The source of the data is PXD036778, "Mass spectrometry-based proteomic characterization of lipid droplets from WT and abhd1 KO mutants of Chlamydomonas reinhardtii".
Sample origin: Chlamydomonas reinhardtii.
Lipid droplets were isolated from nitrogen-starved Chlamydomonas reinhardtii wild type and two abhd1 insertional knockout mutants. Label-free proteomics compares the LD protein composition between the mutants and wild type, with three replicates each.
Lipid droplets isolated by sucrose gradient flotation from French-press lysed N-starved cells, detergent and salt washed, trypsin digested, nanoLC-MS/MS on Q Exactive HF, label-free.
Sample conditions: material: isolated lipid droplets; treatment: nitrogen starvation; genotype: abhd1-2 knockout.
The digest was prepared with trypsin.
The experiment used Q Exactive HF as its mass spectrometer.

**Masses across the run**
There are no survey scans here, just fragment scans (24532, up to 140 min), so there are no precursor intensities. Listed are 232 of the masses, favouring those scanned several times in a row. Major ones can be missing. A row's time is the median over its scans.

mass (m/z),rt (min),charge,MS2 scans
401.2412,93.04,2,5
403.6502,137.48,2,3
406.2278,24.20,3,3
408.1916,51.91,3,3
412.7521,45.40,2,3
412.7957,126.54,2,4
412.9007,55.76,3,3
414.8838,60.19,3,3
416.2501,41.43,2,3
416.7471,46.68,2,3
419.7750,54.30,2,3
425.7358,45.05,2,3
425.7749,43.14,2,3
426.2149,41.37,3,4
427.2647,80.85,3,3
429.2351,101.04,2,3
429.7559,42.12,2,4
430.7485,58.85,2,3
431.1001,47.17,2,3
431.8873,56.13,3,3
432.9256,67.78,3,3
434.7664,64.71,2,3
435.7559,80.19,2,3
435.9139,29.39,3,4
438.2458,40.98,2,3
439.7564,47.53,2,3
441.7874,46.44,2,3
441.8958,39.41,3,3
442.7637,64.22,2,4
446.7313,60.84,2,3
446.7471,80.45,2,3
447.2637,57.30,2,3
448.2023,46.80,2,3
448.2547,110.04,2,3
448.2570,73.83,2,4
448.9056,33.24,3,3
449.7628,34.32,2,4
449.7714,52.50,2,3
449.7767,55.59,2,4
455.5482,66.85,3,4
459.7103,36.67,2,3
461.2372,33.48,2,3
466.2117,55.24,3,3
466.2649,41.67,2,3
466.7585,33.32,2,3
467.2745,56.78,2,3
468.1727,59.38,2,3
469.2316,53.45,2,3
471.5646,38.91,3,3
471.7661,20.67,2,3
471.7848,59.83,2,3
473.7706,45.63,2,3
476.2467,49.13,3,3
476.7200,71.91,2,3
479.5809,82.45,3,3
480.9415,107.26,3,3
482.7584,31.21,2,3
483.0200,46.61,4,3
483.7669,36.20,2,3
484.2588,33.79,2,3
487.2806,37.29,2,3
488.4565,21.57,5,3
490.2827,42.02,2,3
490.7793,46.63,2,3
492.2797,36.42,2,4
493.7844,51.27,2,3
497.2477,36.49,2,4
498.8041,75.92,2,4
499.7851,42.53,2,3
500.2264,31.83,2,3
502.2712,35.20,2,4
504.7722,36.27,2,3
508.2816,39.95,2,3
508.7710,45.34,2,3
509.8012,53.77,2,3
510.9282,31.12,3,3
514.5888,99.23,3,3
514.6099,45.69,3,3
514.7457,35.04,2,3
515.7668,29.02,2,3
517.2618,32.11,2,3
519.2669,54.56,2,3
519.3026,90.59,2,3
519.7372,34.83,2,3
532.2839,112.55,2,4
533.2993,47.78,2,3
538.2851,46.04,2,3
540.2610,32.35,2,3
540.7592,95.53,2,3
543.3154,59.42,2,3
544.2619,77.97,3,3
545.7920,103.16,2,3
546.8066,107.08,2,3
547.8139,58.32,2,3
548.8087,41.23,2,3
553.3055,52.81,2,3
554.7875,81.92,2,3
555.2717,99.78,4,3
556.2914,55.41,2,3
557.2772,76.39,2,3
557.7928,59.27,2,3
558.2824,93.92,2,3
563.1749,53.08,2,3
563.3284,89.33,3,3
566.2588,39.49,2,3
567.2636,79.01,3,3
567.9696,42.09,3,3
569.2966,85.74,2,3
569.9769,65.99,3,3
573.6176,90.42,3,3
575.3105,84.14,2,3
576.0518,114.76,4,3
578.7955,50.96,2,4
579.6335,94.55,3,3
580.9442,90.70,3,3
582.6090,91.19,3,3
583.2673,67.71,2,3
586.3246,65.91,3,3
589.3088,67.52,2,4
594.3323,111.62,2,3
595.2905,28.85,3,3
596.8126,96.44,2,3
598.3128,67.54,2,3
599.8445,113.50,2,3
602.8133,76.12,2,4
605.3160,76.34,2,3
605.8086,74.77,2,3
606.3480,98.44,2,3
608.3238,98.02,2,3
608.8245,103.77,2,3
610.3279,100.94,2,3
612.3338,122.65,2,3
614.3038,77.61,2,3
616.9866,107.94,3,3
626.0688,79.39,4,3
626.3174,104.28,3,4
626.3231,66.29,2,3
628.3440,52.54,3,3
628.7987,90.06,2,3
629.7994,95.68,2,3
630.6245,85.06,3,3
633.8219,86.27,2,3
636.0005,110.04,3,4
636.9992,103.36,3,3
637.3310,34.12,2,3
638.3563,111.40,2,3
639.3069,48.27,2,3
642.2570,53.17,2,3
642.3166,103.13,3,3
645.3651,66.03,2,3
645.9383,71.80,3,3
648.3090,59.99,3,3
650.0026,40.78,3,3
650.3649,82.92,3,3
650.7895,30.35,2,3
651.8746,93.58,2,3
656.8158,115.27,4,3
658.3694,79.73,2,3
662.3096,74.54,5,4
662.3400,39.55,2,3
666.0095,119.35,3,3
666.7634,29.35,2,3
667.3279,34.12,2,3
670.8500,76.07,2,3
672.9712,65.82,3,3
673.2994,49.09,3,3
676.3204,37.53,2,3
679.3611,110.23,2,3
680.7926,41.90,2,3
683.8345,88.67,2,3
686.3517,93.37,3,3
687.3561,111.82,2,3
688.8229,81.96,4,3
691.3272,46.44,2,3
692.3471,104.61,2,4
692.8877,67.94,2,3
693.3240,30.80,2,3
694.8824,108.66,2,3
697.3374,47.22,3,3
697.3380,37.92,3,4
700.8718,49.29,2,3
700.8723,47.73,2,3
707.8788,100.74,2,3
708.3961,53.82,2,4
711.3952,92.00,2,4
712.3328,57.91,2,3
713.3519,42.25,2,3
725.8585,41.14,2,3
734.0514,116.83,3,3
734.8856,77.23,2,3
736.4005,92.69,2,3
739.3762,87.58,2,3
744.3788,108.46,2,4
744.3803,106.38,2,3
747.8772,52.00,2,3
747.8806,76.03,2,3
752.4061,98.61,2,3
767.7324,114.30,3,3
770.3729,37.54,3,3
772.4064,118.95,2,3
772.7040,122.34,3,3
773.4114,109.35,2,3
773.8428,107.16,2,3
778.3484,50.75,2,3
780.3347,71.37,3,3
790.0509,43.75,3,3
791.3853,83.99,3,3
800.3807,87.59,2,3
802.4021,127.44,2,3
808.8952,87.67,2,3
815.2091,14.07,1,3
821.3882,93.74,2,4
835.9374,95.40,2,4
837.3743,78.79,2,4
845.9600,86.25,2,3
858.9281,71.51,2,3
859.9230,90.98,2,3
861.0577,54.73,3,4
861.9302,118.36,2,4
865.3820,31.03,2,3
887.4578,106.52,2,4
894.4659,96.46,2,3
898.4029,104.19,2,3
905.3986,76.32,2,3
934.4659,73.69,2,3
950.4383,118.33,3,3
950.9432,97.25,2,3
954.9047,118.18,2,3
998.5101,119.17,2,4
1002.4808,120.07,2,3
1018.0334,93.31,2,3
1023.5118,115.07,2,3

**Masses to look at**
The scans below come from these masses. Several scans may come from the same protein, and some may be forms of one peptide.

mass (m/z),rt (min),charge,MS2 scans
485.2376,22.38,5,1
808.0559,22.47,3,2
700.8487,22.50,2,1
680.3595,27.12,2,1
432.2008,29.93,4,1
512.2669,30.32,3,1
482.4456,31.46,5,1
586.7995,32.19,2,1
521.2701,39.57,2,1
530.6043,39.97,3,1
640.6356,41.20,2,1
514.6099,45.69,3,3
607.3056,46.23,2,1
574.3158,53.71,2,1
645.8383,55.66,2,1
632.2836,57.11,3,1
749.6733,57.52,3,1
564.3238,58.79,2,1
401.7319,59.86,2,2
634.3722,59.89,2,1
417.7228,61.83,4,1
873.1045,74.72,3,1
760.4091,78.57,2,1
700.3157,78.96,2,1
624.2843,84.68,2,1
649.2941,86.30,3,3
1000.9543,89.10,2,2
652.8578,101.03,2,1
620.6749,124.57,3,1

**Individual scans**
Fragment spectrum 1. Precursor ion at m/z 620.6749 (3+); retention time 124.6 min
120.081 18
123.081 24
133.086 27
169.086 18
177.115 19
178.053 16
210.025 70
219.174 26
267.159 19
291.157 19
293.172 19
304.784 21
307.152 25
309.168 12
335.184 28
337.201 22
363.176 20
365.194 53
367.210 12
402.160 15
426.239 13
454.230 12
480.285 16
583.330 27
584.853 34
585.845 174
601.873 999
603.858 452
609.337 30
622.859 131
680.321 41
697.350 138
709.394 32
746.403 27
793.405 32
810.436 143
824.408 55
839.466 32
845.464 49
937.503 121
Ions assigned:
m/z 480.285: y4
m/z 680.321: b6-NH3
m/z 697.350: b6
m/z 709.394: y6
m/z 793.405: b7-NH3
m/z 810.436: b7
m/z 824.408: y7
m/z 937.503: y8
Peptide candidates: {"DLKPENLLLDTQGYIK": "90%"}
Source protein: cGMP-dependent protein kinase (CPKG1, Q695H0)

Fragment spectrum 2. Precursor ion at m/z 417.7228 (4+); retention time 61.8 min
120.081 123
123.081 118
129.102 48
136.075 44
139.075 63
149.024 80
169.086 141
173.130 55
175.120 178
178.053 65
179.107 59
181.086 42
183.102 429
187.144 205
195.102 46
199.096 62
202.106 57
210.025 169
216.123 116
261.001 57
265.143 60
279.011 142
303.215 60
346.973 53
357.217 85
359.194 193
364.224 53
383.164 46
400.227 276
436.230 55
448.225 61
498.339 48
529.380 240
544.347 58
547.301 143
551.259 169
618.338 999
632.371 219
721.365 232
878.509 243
Ions assigned:
m/z 120.081: F immonium
m/z 175.120: y1
m/z 303.215: y2
m/z 529.380: y4
m/z 878.509: y7
Peptide candidates: {"M(ox)SHHPALDSFLLKR": "90%"}
Source protein: ATP syntase-associated protein ASA1 (Asa1, Q85KI7)

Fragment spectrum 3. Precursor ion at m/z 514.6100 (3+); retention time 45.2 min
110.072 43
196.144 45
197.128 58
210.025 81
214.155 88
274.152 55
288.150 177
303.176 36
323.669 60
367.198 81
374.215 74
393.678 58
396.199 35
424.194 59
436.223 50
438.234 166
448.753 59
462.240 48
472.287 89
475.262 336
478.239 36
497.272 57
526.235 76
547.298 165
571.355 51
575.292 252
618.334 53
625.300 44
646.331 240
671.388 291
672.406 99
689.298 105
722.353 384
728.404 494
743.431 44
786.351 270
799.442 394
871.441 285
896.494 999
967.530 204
Ions assigned:
m/z 303.176: y2
m/z 323.669: y5^2
m/z 436.223: y7^2
m/z 448.753: b8^2
m/z 547.298: b10-H2O^2
m/z 646.331: y5
m/z 671.388: b6
m/z 799.442: b7
m/z 871.441: y7
m/z 896.494: b8
Peptide candidates: {"RSVEAKQPQSQQR": "90%"}
Source protein: Protein kinase domain-containing protein (CHLRE_09g402478v5, A0A2K3DF38)

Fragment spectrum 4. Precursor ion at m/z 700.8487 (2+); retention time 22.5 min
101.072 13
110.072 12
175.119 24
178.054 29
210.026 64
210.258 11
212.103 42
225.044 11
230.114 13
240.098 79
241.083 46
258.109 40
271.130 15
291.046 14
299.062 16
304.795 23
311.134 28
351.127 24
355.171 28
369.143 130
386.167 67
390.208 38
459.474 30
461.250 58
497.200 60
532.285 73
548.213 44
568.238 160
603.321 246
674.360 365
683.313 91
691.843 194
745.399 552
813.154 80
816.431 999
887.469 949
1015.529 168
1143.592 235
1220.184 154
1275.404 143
Ions assigned:
m/z 101.072: a1
m/z 175.119: y1
m/z 230.114: a2
m/z 240.098: b2-H2O
m/z 241.083: b2-NH3
m/z 258.109: b2
m/z 369.143: b3-NH3
m/z 386.167: b3
m/z 390.208: y3
m/z 461.250: y4
m/z 497.200: b4-NH3
m/z 532.285: y5
m/z 568.238: b5-NH3
m/z 603.321: y6
m/z 674.360: y7
m/z 691.843: p-H2O^2
m/z 745.399: y8
m/z 816.431: y9
m/z 887.469: y10
m/z 1015.529: y11
m/z 1143.592: y12
Peptide candidates: {"QEQQAAAAAAASQR": "99%"}
Source protein: AB hydrolase-1 domain-containing protein (CHLRE_06g278119v5, A0A2K3DNW7)

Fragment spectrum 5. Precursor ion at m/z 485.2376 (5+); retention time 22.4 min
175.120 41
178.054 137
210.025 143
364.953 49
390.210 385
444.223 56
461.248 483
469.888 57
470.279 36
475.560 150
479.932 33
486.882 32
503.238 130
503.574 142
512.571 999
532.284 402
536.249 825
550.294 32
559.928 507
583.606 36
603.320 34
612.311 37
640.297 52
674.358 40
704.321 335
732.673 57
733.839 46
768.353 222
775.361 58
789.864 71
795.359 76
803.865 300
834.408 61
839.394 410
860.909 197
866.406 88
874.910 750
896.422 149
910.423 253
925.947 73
Relative to scan 4, this peptide measures about 1021.47 Da heavier. The peaks in common include scan 4's y1, y3, y4, y5, y6 and y7.
Ions assigned:
m/z 175.120: y1
m/z 390.210: y3
m/z 444.223: y4-NH3
m/z 461.248: y4
m/z 469.888: b11^3
m/z 512.571: b12^3
m/z 532.284: y5
m/z 536.249: b13^3
m/z 559.928: b14^3
m/z 583.606: b15^3
m/z 603.320: y6
m/z 640.297: b10^2
m/z 674.358: y7
m/z 704.321: b11^2
m/z 768.353: b12^2
m/z 795.359: b13-NH3^2
m/z 803.865: b13^2
m/z 839.394: b14^2
m/z 866.406: b15-NH3^2
m/z 874.910: b15^2
m/z 910.423: b16^2
Peptide candidates: {"EREQEGHRQEQQAAAAAAASQR": "99%"}
Source protein: AB hydrolase-1 domain-containing protein (CHLRE_06g278119v5, A0A2K3DNW7)

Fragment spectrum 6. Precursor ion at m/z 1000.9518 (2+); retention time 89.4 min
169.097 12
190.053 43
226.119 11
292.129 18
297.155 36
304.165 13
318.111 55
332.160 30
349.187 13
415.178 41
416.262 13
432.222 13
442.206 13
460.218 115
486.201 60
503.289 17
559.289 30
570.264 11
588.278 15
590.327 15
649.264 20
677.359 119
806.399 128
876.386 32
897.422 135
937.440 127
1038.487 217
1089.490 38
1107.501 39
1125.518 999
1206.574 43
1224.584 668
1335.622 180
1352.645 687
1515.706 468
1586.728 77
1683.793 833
Ions assigned:
m/z 169.097: int(PA)
m/z 190.053: b1
m/z 226.119: int(QP)
m/z 292.129: int(YQ)
m/z 297.155: int(QPA)
m/z 318.111: b2
m/z 332.160: int(PAY)
m/z 416.262: y4
m/z 460.218: y9-H2O^2
m/z 486.201: b4
m/z 503.289: y5
m/z 559.289: int(PAYQV)
m/z 590.327: y6
m/z 649.264: b5
m/z 677.359: y7
m/z 806.399: y8
m/z 876.386: b7
m/z 897.422: y17-H2O^2
m/z 937.440: y9
m/z 1038.487: y10
m/z 1107.501: y11-H2O
m/z 1125.518: y11
m/z 1206.574: y12-H2O
m/z 1224.584: y12
m/z 1335.622: y13-NH3
m/z 1352.645: y13
m/z 1515.706: y14
m/z 1683.793: y16
Peptide candidates: {"(ac)-M(ox)QPAYQVSTMESSSGLAR": "99%"}
Source protein: Uncharacterized protein (CHLRE_02g073600v5, A8I9S4)

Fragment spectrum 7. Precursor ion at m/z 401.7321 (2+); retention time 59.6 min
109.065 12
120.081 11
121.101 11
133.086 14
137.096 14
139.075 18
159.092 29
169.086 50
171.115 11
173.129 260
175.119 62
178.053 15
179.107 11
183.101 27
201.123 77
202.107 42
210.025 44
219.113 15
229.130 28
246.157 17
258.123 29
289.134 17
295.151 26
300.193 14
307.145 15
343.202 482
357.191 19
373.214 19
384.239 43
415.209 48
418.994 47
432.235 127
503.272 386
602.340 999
Ions assigned:
m/z 159.092: W immonium
m/z 173.129: a2
m/z 175.119: y1
m/z 201.123: b2
m/z 229.130: y2-NH3
m/z 246.157: y2
m/z 258.123: int(AW)
m/z 300.193: b3
m/z 357.191: int(VAW)
m/z 415.209: y3-NH3
m/z 432.235: y3
m/z 503.272: y4
m/z 602.340: y5
Peptide candidates: {"SIVAWAR": "99%"}
Source protein: Uncharacterized protein (CHLRE_02g073600v5, A8I9S4)

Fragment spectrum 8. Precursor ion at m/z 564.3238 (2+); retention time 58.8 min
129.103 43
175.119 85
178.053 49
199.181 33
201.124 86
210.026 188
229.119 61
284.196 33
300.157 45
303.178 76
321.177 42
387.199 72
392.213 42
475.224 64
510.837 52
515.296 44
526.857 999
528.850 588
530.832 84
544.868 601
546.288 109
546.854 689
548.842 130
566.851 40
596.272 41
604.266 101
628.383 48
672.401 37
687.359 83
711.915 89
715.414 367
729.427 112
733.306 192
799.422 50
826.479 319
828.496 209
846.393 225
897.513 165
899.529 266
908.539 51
Ions assigned:
m/z 175.119: y1
m/z 201.124: a2
m/z 229.119: b2
m/z 300.157: b3
m/z 387.199: y3
m/z 515.296: y4
m/z 628.383: y5
m/z 715.414: y6
m/z 828.496: y7
m/z 899.529: y8
Peptide candidates: {"DIALSLKPDR": "99%"}
Source protein: Fibronectin type-III domain-containing protein (CHLRE_13g590400v5, A8IW64)

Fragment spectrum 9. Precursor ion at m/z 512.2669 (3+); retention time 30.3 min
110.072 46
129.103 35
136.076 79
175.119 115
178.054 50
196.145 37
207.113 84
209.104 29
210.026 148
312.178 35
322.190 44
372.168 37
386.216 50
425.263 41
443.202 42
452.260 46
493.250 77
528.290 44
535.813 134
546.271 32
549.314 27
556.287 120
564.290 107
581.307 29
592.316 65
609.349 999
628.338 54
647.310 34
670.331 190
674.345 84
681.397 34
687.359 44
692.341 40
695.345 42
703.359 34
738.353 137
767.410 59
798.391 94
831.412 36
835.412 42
Ions assigned:
m/z 110.072: H immonium
m/z 136.076: Y immonium
m/z 175.119: y1
m/z 207.113: a2
m/z 209.104: int(AH)
m/z 312.178: y2
m/z 322.190: int(AHL)
m/z 372.168: int(YAH)
m/z 425.263: y3
m/z 443.202: b4
m/z 493.250: int(HLNQ)
m/z 528.290: a5
m/z 556.287: b5
m/z 592.316: y5-NH3
m/z 609.349: y5
m/z 670.331: b6
m/z 798.391: b7
Peptide candidates: {"AYAHLNQQPSLHR": "98%"}
Source protein: AB hydrolase-1 domain-containing protein (CHLRE_06g278119v5, A0A2K3DNW7)

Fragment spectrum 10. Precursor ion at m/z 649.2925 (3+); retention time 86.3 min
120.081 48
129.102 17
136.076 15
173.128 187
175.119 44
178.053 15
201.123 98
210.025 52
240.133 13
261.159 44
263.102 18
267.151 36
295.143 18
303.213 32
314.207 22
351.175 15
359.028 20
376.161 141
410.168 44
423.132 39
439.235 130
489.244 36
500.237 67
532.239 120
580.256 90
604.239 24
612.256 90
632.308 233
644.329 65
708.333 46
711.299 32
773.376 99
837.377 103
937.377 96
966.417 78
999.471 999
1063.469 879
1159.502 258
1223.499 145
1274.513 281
Ions assigned:
m/z 120.081: F immonium
m/z 173.128: a2
m/z 175.119: y1
m/z 201.123: b2
m/z 303.213: y2
m/z 314.207: b3
m/z 410.168: int(FFD)
m/z 423.132: int(FDC(cam))
m/z 500.237: y8-CH4SO^2
m/z 532.239: y8^2
m/z 580.256: y9-CH4SO^2
m/z 612.256: y9^2
m/z 708.333: y5
m/z 773.376: y6-CH4SO
m/z 837.377: y6
m/z 966.417: y7
m/z 999.471: y8-CH4SO
m/z 1063.469: y8
m/z 1159.502: y9-CH4SO
m/z 1223.499: y9
Peptide candidates: {"TVLFFDC(cam)PEEEM(ox)EKR": "99%"}
Source protein: adenylate kinase (CHLRE_01g029750v5, A0A2K3E6L7)

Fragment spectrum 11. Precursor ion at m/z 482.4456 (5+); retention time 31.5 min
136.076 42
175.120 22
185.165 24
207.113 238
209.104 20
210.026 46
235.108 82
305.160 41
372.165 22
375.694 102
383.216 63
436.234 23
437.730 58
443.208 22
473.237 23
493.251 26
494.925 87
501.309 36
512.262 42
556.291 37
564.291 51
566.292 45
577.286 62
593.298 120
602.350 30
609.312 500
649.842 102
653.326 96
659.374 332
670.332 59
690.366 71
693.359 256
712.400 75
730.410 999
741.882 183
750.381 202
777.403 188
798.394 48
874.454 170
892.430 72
Compared with scan 9, this peptide measures about 873.41 Da heavier. The peaks in common include scan 9's b4, b5, b6, b7 and y1.
Ions assigned:
m/z 136.076: Y immonium
m/z 175.120: y1
m/z 207.113: a2
m/z 209.104: int(AH)
m/z 235.108: b2
m/z 305.160: y5^2
m/z 372.165: int(YAH)
m/z 383.216: y3
m/z 436.234: int(AHLN)
m/z 443.208: b4
m/z 493.251: int(HLNQ)
m/z 494.925: y13^3
m/z 512.262: y4
m/z 556.291: b5
m/z 593.298: y10^2
m/z 609.312: y5
m/z 649.842: y11^2
m/z 670.332: b6
m/z 693.359: y12^2
m/z 741.882: y13^2
m/z 750.381: b13-NH3^2
m/z 798.394: b7
m/z 892.430: y8
Peptide candidates: {"AYAHLNQQPSLHRPADPEHAR": "99%"}
Source protein: AB hydrolase-1 domain-containing protein (CHLRE_06g278119v5, A0A2K3DNW7)

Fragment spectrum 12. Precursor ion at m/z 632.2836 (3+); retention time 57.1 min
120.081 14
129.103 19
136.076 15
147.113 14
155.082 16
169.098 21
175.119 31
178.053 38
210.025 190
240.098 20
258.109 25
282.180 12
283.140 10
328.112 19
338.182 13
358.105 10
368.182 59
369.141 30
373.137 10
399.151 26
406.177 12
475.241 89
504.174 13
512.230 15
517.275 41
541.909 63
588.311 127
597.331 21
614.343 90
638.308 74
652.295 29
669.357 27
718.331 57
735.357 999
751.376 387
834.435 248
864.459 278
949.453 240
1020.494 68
Ions assigned:
m/z 136.076: Y immonium
m/z 155.082: b2-H2O
m/z 175.119: y1
m/z 240.098: int(QE-H2O)
m/z 258.109: int(QE)
m/z 283.140: b3-H2O
m/z 338.182: y2
m/z 368.182: y5^2
m/z 373.137: int(DAAD)
m/z 475.241: y3
m/z 504.174: int(EQMD)
m/z 638.308: y4
m/z 718.331: y5-NH3
m/z 735.357: y5
m/z 834.435: y6
m/z 949.453: y7
m/z 1020.494: y8
Peptide candidates: {"ATQEQMDAADVPYHYR": "99%"}
Source protein: NADH dehydrogenase [ubiquinone] 1 beta subcomplex subunit 7 (CHLRE_06g278188v5, Q6UKY7)
Likely co-fragmented peptide: DDPALYAENVR, charge 2, m/z 631.80; its peaks: b3 328.112, b4 399.151, y4 517.275, y5 588.311, y6 751.376, y7 864.459

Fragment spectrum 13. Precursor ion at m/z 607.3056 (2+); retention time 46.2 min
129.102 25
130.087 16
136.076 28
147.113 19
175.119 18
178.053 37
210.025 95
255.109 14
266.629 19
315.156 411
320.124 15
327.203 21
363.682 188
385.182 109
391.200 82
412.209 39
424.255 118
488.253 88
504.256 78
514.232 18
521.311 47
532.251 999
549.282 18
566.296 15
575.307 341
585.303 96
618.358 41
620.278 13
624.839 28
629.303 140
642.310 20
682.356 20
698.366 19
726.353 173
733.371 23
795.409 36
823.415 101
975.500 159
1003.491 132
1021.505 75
Ions assigned:
m/z 129.102: y1-H2O
m/z 130.087: y1-NH3
m/z 147.113: y1
m/z 315.156: b5^2
m/z 327.203: y3-CH4SO
m/z 363.682: b6^2
m/z 385.182: b3
m/z 391.200: y3
m/z 412.209: b7^2
m/z 424.255: y4-CH4SO
m/z 488.253: y4
m/z 504.256: a4
m/z 521.311: y5-CH4SO
m/z 532.251: b4
m/z 575.307: p-CH4SO^2
m/z 585.303: y5
m/z 618.358: y6-CH4SO
m/z 629.303: b5
m/z 682.356: y6
m/z 698.366: a6
m/z 726.353: b6
m/z 795.409: a7
m/z 823.415: b7
m/z 1003.491: b9-CH4SO
Peptide candidates: {"(ac)-ADRFPPPPM(ox)K": "99%"}
Source protein: NADH dehydrogenase [ubiquinone] 1 beta subcomplex subunit 7 (CHLRE_06g278188v5, Q6UKY7)

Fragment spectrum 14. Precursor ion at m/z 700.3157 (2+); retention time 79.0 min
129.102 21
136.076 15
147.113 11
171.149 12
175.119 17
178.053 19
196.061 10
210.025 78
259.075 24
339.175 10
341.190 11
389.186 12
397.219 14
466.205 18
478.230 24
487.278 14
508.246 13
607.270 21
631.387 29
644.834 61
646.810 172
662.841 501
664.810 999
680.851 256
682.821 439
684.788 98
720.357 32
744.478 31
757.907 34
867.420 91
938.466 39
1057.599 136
Ions assigned:
m/z 129.102: y1-H2O
m/z 147.113: y1
m/z 259.075: b2-H2O
m/z 389.186: y3-H2O
m/z 478.230: y4
m/z 607.270: y5
m/z 720.357: y6
m/z 867.420: y7
m/z 938.466: y8
Peptide candidates: {"EM(ox)SPAFIEAEMK as its M+1 isotope": "90%"}
Source protein: NAD(P) transhydrogenase, mitochondrial (CHLRE_01g054500v5, A8JCP5)

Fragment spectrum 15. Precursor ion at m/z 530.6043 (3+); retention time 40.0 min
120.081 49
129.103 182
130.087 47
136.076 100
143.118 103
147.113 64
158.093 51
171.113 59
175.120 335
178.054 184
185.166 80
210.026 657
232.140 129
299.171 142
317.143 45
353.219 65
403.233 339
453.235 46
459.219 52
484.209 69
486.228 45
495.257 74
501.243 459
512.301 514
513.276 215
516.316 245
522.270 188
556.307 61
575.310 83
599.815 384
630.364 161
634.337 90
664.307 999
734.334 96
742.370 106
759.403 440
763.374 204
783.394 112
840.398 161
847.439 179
Ions assigned:
m/z 143.118: a2
m/z 158.093: y1-NH3
m/z 171.113: b2
m/z 175.120: y1
m/z 403.233: y3
m/z 516.316: y4
m/z 556.307: b5
m/z 630.364: y5
m/z 742.370: y6-NH3
m/z 759.403: y6
Peptide candidates: {"GLKQEQM(ox)ENILDR": "99%"}
Source protein: cGMP-dependent protein kinase (CPKG1, Q695H0)

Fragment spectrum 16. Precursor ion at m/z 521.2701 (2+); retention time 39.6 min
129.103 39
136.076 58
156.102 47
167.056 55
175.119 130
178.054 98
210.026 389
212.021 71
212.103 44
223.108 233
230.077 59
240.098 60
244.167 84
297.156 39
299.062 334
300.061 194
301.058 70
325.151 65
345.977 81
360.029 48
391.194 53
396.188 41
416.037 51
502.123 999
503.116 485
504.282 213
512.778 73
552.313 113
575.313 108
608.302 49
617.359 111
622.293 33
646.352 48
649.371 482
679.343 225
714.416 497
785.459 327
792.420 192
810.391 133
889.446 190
Ions assigned:
m/z 129.103: y1-H2O
m/z 297.156: a4
m/z 325.151: b4
m/z 396.188: b5
m/z 504.282: y6
m/z 575.313: y7
m/z 646.352: y8
Peptide candidates: {"(pyro)-QAAAAAAAAAGSK": "90%"}
Source protein: Uncharacterized protein (CHLRE_12g527650v5, A0A2K3D4K4)

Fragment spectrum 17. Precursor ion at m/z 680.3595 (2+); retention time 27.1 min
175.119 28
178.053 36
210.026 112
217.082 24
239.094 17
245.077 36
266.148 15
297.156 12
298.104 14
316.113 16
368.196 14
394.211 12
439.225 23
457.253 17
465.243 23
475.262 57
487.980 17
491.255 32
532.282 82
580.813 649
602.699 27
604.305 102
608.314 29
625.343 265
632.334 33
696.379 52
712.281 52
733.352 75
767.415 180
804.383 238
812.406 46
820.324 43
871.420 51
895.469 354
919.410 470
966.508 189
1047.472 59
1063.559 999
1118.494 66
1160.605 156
Ions assigned:
m/z 175.119: y1
m/z 266.148: int(APP)
m/z 297.156: b4
m/z 394.211: b5
m/z 457.253: y4
m/z 465.243: b6
m/z 532.282: y12^2
m/z 580.813: y13^2
m/z 608.314: y6-NH3
m/z 625.343: y6
m/z 696.379: y7
m/z 767.415: y8
m/z 895.469: y10
m/z 966.508: y11
m/z 1063.559: y12
m/z 1160.605: y13
Peptide candidates: {"GAAPPAGAAAPAGPQR": "99%"}
Source protein: Uncharacterized protein (CHLRE_01g011450v5, A0A2K3E5F8)

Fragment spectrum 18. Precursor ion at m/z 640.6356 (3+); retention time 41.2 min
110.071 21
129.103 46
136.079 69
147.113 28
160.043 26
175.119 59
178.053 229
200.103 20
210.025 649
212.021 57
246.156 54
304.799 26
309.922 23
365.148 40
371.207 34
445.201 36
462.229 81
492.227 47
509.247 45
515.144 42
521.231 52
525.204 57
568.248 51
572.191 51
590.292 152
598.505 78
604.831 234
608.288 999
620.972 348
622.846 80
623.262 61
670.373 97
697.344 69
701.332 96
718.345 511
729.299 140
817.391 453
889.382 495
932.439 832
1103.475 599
Ions assigned:
m/z 175.119: y1
m/z 246.156: y2
m/z 365.148: b6-H2O^2
m/z 445.201: b8^2
m/z 462.229: y4
m/z 590.292: y5
m/z 718.345: y6
m/z 729.299: b6-H2O
m/z 889.382: b8
m/z 932.439: y8
m/z 1103.475: b10
Peptide candidates: {"QRDDMTAAVDVQQSEAR": "99%"}
Source protein: Clp R domain-containing protein (CHLRE_11g467575v5, A0A2K3D7B7)

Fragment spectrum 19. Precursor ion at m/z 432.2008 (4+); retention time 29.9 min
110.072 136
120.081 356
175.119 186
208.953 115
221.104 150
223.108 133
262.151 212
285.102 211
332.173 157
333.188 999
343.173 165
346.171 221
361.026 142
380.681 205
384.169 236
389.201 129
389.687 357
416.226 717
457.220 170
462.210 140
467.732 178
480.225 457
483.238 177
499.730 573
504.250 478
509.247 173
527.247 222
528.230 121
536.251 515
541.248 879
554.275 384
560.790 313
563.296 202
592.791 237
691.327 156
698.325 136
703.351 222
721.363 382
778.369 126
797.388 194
Ions assigned:
m/z 110.072: H immonium
m/z 120.081: F immonium
m/z 175.119: y1
m/z 221.104: b2-CH4SO
m/z 262.151: y2
m/z 285.102: b2
m/z 333.188: y3
m/z 346.171: b6^2
m/z 380.681: b7-H2O^2
m/z 384.169: b3
m/z 389.687: b7^2
m/z 416.226: y4-CH4SO
m/z 462.210: y4-H2O
m/z 480.225: y4
m/z 483.238: b4
m/z 499.730: b9^2
m/z 541.248: b10-H2O^2
m/z 554.275: b5
m/z 563.296: y5-CH4SO
m/z 721.363: y7-CH4SO
m/z 778.369: b7
Peptide candidates: {"M(ox)HVVAHSYGTFM(ox)ASR": "99%"}
Source protein: AB hydrolase-1 domain-containing protein (CHLRE_06g278119v5, A0A2K3DNW7)

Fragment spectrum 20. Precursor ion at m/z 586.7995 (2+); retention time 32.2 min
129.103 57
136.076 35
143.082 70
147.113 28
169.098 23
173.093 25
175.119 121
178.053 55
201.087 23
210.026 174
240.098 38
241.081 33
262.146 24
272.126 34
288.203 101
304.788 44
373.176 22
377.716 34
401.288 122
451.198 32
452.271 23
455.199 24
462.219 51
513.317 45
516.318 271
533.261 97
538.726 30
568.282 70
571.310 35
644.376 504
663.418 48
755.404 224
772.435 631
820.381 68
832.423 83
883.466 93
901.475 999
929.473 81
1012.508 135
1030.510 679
Ions assigned:
m/z 143.082: b2
m/z 173.093: int(AE-CO)
m/z 175.119: y1
m/z 201.087: int(AE)
m/z 272.126: b3
m/z 288.203: y2
m/z 377.716: y6-H2O^2
m/z 401.288: y3
m/z 516.318: y4
m/z 644.376: y5
m/z 755.404: y6-NH3
m/z 772.435: y6
m/z 883.466: y7-H2O
m/z 901.475: y7
m/z 1012.508: y8-H2O
m/z 1030.510: y8
Peptide candidates: {"AAEEQQDIIR": "99%"}
Source protein: Uncharacterized protein (CHLRE_02g092350v5, A8I9D0)

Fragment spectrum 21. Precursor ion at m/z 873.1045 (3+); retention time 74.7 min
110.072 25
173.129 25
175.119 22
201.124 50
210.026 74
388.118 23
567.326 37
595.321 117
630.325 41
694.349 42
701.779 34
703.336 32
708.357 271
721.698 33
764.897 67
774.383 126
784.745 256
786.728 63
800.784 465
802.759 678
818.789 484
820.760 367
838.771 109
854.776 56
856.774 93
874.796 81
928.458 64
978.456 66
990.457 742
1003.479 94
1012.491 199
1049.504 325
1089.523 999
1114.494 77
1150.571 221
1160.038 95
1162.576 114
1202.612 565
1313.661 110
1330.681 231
Ions assigned:
m/z 110.072: H immonium
m/z 173.129: a2
m/z 175.119: y1
m/z 201.124: b2
m/z 567.326: a6
m/z 595.321: b6
m/z 703.336: y6
m/z 708.357: b13^2
m/z 764.897: b14^2
m/z 774.383: y7
m/z 990.457: y9
m/z 1003.479: y18-NH3^2
m/z 1089.523: y10
m/z 1150.571: b11
m/z 1202.612: y11
m/z 1313.661: y12-NH3
m/z 1330.681: y12
Peptide candidates: {"SLVTGHPEIDTHQIVSEANQQSAR": "90%"}
Source protein: Fibronectin type-III domain-containing protein (CHLRE_13g590400v5, A8IW64)

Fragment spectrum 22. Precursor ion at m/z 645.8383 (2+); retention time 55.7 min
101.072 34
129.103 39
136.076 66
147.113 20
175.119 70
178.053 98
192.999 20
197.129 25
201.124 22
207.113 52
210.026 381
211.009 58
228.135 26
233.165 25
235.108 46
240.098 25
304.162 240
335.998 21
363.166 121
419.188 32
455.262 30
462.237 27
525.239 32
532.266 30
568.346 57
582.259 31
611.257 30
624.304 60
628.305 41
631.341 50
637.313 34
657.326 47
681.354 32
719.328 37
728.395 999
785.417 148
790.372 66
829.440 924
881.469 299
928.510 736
Ions assigned:
m/z 101.072: Q immonium
m/z 136.076: Y immonium
m/z 175.119: y1
m/z 197.129: int(PV)
m/z 201.124: int(VT)
m/z 207.113: a2
m/z 228.135: int(QV)
m/z 235.108: b2
m/z 304.162: y2
m/z 363.166: b3
m/z 419.188: y3
m/z 462.237: b4
m/z 631.341: y5
m/z 728.395: y6
m/z 829.440: y7
m/z 928.510: y8
Peptide candidates: {"YAQVTPVIDER": "99%"}
Source protein: formate C-acetyltransferase (CHLRE_01g044800v5, A0A2K3E7P1)

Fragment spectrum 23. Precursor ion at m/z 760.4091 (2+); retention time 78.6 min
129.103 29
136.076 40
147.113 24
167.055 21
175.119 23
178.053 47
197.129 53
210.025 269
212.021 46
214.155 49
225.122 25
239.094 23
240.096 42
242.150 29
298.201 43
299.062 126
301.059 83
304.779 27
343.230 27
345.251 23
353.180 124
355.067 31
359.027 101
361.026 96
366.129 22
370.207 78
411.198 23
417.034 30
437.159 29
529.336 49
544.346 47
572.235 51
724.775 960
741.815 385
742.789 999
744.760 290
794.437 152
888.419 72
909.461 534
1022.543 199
Ions assigned:
m/z 129.103: y1-H2O
m/z 136.076: Y immonium
m/z 147.113: y1
m/z 214.155: a2
m/z 225.122: b2-NH3
m/z 242.150: b2
m/z 345.251: y3
m/z 353.180: b3-NH3
m/z 366.129: int(DSY)
m/z 370.207: b3
m/z 544.346: y5
m/z 794.437: y7
m/z 909.461: y8
m/z 1022.543: y9
Peptide candidates: {"QLQQIDSYAQVVK": "99%"}
Source protein: Dynamin N-terminal domain-containing protein (CHLRE_12g557250v5, A8JGY8)

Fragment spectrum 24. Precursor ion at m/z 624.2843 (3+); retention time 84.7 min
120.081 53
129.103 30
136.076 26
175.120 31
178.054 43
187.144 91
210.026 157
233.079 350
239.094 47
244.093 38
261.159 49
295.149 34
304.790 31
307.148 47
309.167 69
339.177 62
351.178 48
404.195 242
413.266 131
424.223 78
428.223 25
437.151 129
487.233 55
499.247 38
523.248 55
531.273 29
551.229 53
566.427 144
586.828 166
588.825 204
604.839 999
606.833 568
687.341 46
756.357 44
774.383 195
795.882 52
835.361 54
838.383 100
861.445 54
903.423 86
Ions assigned:
m/z 120.081: F immonium
m/z 129.103: y1-H2O
m/z 307.148: y2
m/z 404.195: y3
m/z 487.233: y4-CH4SO
m/z 499.247: b5
m/z 551.229: y4
m/z 756.357: b7
m/z 774.383: y7-CH4SO
m/z 838.383: y7
m/z 903.423: b8
Peptide candidates: {"ALDQAEQFESSIM(ox)PC(cam)K as its M+1 isotope": "90%"}
Source protein: adenylate kinase (CHLRE_01g029750v5, A0A2K3E6L7)

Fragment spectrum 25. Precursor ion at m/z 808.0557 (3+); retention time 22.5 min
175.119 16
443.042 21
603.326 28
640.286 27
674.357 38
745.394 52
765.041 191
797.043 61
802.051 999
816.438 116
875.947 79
The same neutral mass as scan 5, at another charge and at about the same time. The peaks in common include that scan's b10^2, y1, y6 and y7.
Ions assigned:
m/z 175.119: y1
m/z 603.326: y6
m/z 640.286: b10^2
m/z 674.357: y7
m/z 745.394: y8
m/z 765.041: y21^3
m/z 802.051: p-H2O^3
m/z 816.438: y9
m/z 875.947: y17^2
Peptide candidates: {"EREQEGHRQEQQAAAAAAASQR": "90%"}
Source protein: AB hydrolase-1 domain-containing protein (CHLRE_06g278119v5, A0A2K3DNW7)

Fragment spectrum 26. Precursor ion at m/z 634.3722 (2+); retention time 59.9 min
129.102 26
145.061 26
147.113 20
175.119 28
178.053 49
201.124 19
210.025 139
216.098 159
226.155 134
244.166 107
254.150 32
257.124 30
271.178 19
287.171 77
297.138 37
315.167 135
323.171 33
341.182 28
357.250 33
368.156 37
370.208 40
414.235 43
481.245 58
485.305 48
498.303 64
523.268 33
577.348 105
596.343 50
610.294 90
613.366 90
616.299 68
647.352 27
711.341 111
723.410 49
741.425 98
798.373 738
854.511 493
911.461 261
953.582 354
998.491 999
Ions assigned:
m/z 129.102: y1-H2O
m/z 145.061: b2
m/z 147.113: y1
m/z 216.098: b3
m/z 226.155: y2-H2O
m/z 244.166: y2
m/z 257.124: int(QGA)
m/z 287.171: a4
m/z 315.167: b4
m/z 357.250: y3
m/z 370.208: int(LQQ)
m/z 414.235: b5
m/z 485.305: y5
m/z 596.343: y6-NH3
m/z 613.366: y6
m/z 741.425: y7
m/z 854.511: y8
m/z 953.582: y9
Peptide candidates: {"SGAVVLQQGALPK": "99%"}
Source protein: cGMP-dependent protein kinase (CPKG1, Q695H0)

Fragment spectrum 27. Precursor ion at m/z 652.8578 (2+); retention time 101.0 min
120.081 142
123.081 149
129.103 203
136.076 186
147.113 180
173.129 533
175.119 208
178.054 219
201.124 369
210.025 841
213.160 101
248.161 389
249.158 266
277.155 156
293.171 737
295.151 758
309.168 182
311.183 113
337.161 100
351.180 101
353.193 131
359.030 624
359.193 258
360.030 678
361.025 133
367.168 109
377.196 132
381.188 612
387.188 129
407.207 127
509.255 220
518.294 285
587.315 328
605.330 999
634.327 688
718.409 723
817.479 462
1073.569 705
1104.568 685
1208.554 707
Ions assigned:
m/z 129.103: y1-H2O
m/z 147.113: y1
m/z 173.129: a2
m/z 201.124: b2
m/z 359.193: a4
m/z 387.188: b4
m/z 518.294: y6
m/z 587.315: y7-H2O
m/z 605.330: y7
m/z 718.409: y8
m/z 817.479: y9
Peptide candidates: {"SLADTVISGLGSGK": "99%"}
Source protein: Uncharacterized protein (CHLRE_11g467725v5, A8JEF5)

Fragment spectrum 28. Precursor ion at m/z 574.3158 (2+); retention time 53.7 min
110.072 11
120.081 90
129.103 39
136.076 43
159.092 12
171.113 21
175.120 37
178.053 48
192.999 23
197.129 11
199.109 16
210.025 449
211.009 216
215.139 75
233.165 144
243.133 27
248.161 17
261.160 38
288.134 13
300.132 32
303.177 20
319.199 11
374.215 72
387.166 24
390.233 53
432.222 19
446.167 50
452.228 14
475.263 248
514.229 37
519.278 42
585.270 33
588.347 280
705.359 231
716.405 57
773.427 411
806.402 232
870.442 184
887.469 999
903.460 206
Ions assigned:
m/z 120.081: F immonium
m/z 175.120: y1
m/z 197.129: int(IT-H2O)
m/z 215.139: int(IT)
m/z 233.165: a2
m/z 261.160: b2
m/z 300.132: int(NGQ)
m/z 303.177: y3
m/z 374.215: y4
m/z 432.222: b4
m/z 475.263: y5
m/z 588.347: y6
m/z 716.405: y7
m/z 773.427: y8
m/z 870.442: y9-NH3
m/z 887.469: y9
Peptide candidates: {"FLNGQITAAGR": "99%"}
Source protein: NAD(P) transhydrogenase, mitochondrial (CHLRE_01g054500v5, A8JCP5)

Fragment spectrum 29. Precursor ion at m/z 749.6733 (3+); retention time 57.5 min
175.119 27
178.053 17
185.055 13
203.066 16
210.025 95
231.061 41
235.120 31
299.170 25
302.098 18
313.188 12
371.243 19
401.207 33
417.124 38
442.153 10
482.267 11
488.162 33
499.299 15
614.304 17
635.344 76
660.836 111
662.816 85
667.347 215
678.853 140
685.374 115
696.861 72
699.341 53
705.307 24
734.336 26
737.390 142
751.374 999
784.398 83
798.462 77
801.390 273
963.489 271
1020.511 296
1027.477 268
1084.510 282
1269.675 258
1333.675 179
Ions assigned:
m/z 175.119: y1
m/z 203.066: a2
m/z 231.061: b2
m/z 302.098: b3
m/z 371.243: y3
m/z 417.124: b4
m/z 482.267: y4-NH3
m/z 488.162: b5
m/z 499.299: y4
m/z 667.347: y11-CH4SO^2
m/z 685.374: y5
m/z 699.341: y11^2
m/z 798.462: y6
m/z 1333.675: y11-CH4SO
Peptide candidates: {"DDADAQPHPM(ox)M(ox)AHLWQPVR": "90%"}
Source protein: AB hydrolase-1 domain-containing protein (CHLRE_06g278119v5, A0A2K3DNW7)

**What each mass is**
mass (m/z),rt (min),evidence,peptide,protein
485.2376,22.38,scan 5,EREQEGHRQEQQAAAAAAASQR,AB hydrolase-1 domain-containing protein (A0A2K3DNW7)
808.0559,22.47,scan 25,EREQEGHRQEQQAAAAAAASQR,AB hydrolase-1 domain-containing protein (A0A2K3DNW7)
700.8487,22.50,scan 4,QEQQAAAAAAASQR,AB hydrolase-1 domain-containing protein (A0A2K3DNW7)
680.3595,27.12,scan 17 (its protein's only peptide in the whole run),GAAPPAGAAAPAGPQR,Uncharacterized protein (A0A2K3E5F8) (rests on one peptide)
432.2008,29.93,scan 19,M(ox)HVVAHSYGTFM(ox)ASR,AB hydrolase-1 domain-containing protein (A0A2K3DNW7)
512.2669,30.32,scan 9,AYAHLNQQPSLHR,AB hydrolase-1 domain-containing protein (A0A2K3DNW7)
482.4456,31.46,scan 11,AYAHLNQQPSLHRPADPEHAR,AB hydrolase-1 domain-containing protein (A0A2K3DNW7)
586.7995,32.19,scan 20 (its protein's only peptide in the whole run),AAEEQQDIIR,Uncharacterized protein (A8I9D0) (rests on one peptide)
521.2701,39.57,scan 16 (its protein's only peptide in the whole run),(pyro)-QAAAAAAAAAGSK,Uncharacterized protein (A0A2K3D4K4) (rests on one peptide)
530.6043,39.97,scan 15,GLKQEQM(ox)ENILDR,CPKG1
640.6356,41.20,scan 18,QRDDMTAAVDVQQSEAR,Clp R domain-containing protein (A0A2K3D7B7)
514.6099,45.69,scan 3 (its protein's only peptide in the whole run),RSVEAKQPQSQQR,Protein kinase domain-containing protein (A0A2K3DF38) (rests on one peptide)
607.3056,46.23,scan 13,(ac)-ADRFPPPPM(ox)K,NADH dehydrogenase [ubiquinone] 1 beta subcomplex subunit 7 (Q6UKY7)
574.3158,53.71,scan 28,FLNGQITAAGR,"NAD(P) transhydrogenase, mitochondrial (A8JCP5)"
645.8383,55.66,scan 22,YAQVTPVIDER,formate C-acetyltransferase (A0A2K3E7P1)
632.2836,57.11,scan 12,ATQEQMDAADVPYHYR,NADH dehydrogenase [ubiquinone] 1 beta subcomplex subunit 7 (Q6UKY7)
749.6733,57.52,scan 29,DDADAQPHPM(ox)M(ox)AHLWQPVR,AB hydrolase-1 domain-containing protein (A0A2K3DNW7)
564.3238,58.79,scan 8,DIALSLKPDR,Fibronectin type-III domain-containing protein (A8IW64)
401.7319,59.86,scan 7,SIVAWAR,Uncharacterized protein (A8I9S4)
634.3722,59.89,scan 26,SGAVVLQQGALPK,CPKG1
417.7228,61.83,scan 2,M(ox)SHHPALDSFLLKR,Asa1
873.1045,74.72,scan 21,SLVTGHPEIDTHQIVSEANQQSAR,Fibronectin type-III domain-containing protein (A8IW64)
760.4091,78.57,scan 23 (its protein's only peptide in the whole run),QLQQIDSYAQVVK,Dynamin N-terminal domain-containing protein (A8JGY8) (rests on one peptide)
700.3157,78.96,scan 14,EM(ox)SPAFIEAEMK as its M+1 isotope,"NAD(P) transhydrogenase, mitochondrial (A8JCP5)"
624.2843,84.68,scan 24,ALDQAEQFESSIM(ox)PC(cam)K as its M+1 isotope,adenylate kinase (A0A2K3E6L7)
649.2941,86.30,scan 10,TVLFFDC(cam)PEEEM(ox)EKR,adenylate kinase (A0A2K3E6L7)
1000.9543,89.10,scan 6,(ac)-M(ox)QPAYQVSTMESSSGLAR,Uncharacterized protein (A8I9S4)
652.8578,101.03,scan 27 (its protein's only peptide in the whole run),SLADTVISGLGSGK,Uncharacterized protein (A8JEF5) (rests on one peptide)
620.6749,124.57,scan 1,DLKPENLLLDTQGYIK,CPKG1

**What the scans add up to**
- Scans 1, 15 and 26: 3 peptides of cGMP-dependent protein kinase (CPKG1, Q695H0). These scans cover residues 189-201, 430-442 and 827-842 of its 1027 residues.
- Scans 4, 5, 9, 11, 19, 25 and 29: 6 peptides of AB hydrolase-1 domain-containing protein (CHLRE_06g278119v5, A0A2K3DNW7). These scans cover residues 27-47, 129-147, 213-234 and 317-331 of its 504 residues.
- Scans 6 and 7: 2 peptides of Uncharacterized protein (CHLRE_02g073600v5, A8I9S4). These scans cover residues 1-18 and 59-65 of its 72 residues.
- Scans 8 and 21: 2 peptides of Fibronectin type-III domain-containing protein (CHLRE_13g590400v5, A8IW64). These scans cover residues 193-202 and 261-284 of its 317 residues.
- Scans 10 and 24: 2 peptides of adenylate kinase (CHLRE_01g029750v5, A0A2K3E6L7). These scans cover residues 165-179 and 588-603 of its 1747 residues.
- Scans 12 and 13: 2 peptides of NADH dehydrogenase [ubiquinone] 1 beta subcomplex subunit 7 (CHLRE_06g278188v5, Q6UKY7). These scans cover residues 2-27 of its 86 residues.
- Scans 14 and 28: 2 peptides of NAD(P) transhydrogenase, mitochondrial (CHLRE_01g054500v5, A8JCP5). These scans cover residues 222-232 and 299-310 of its 1094 residues.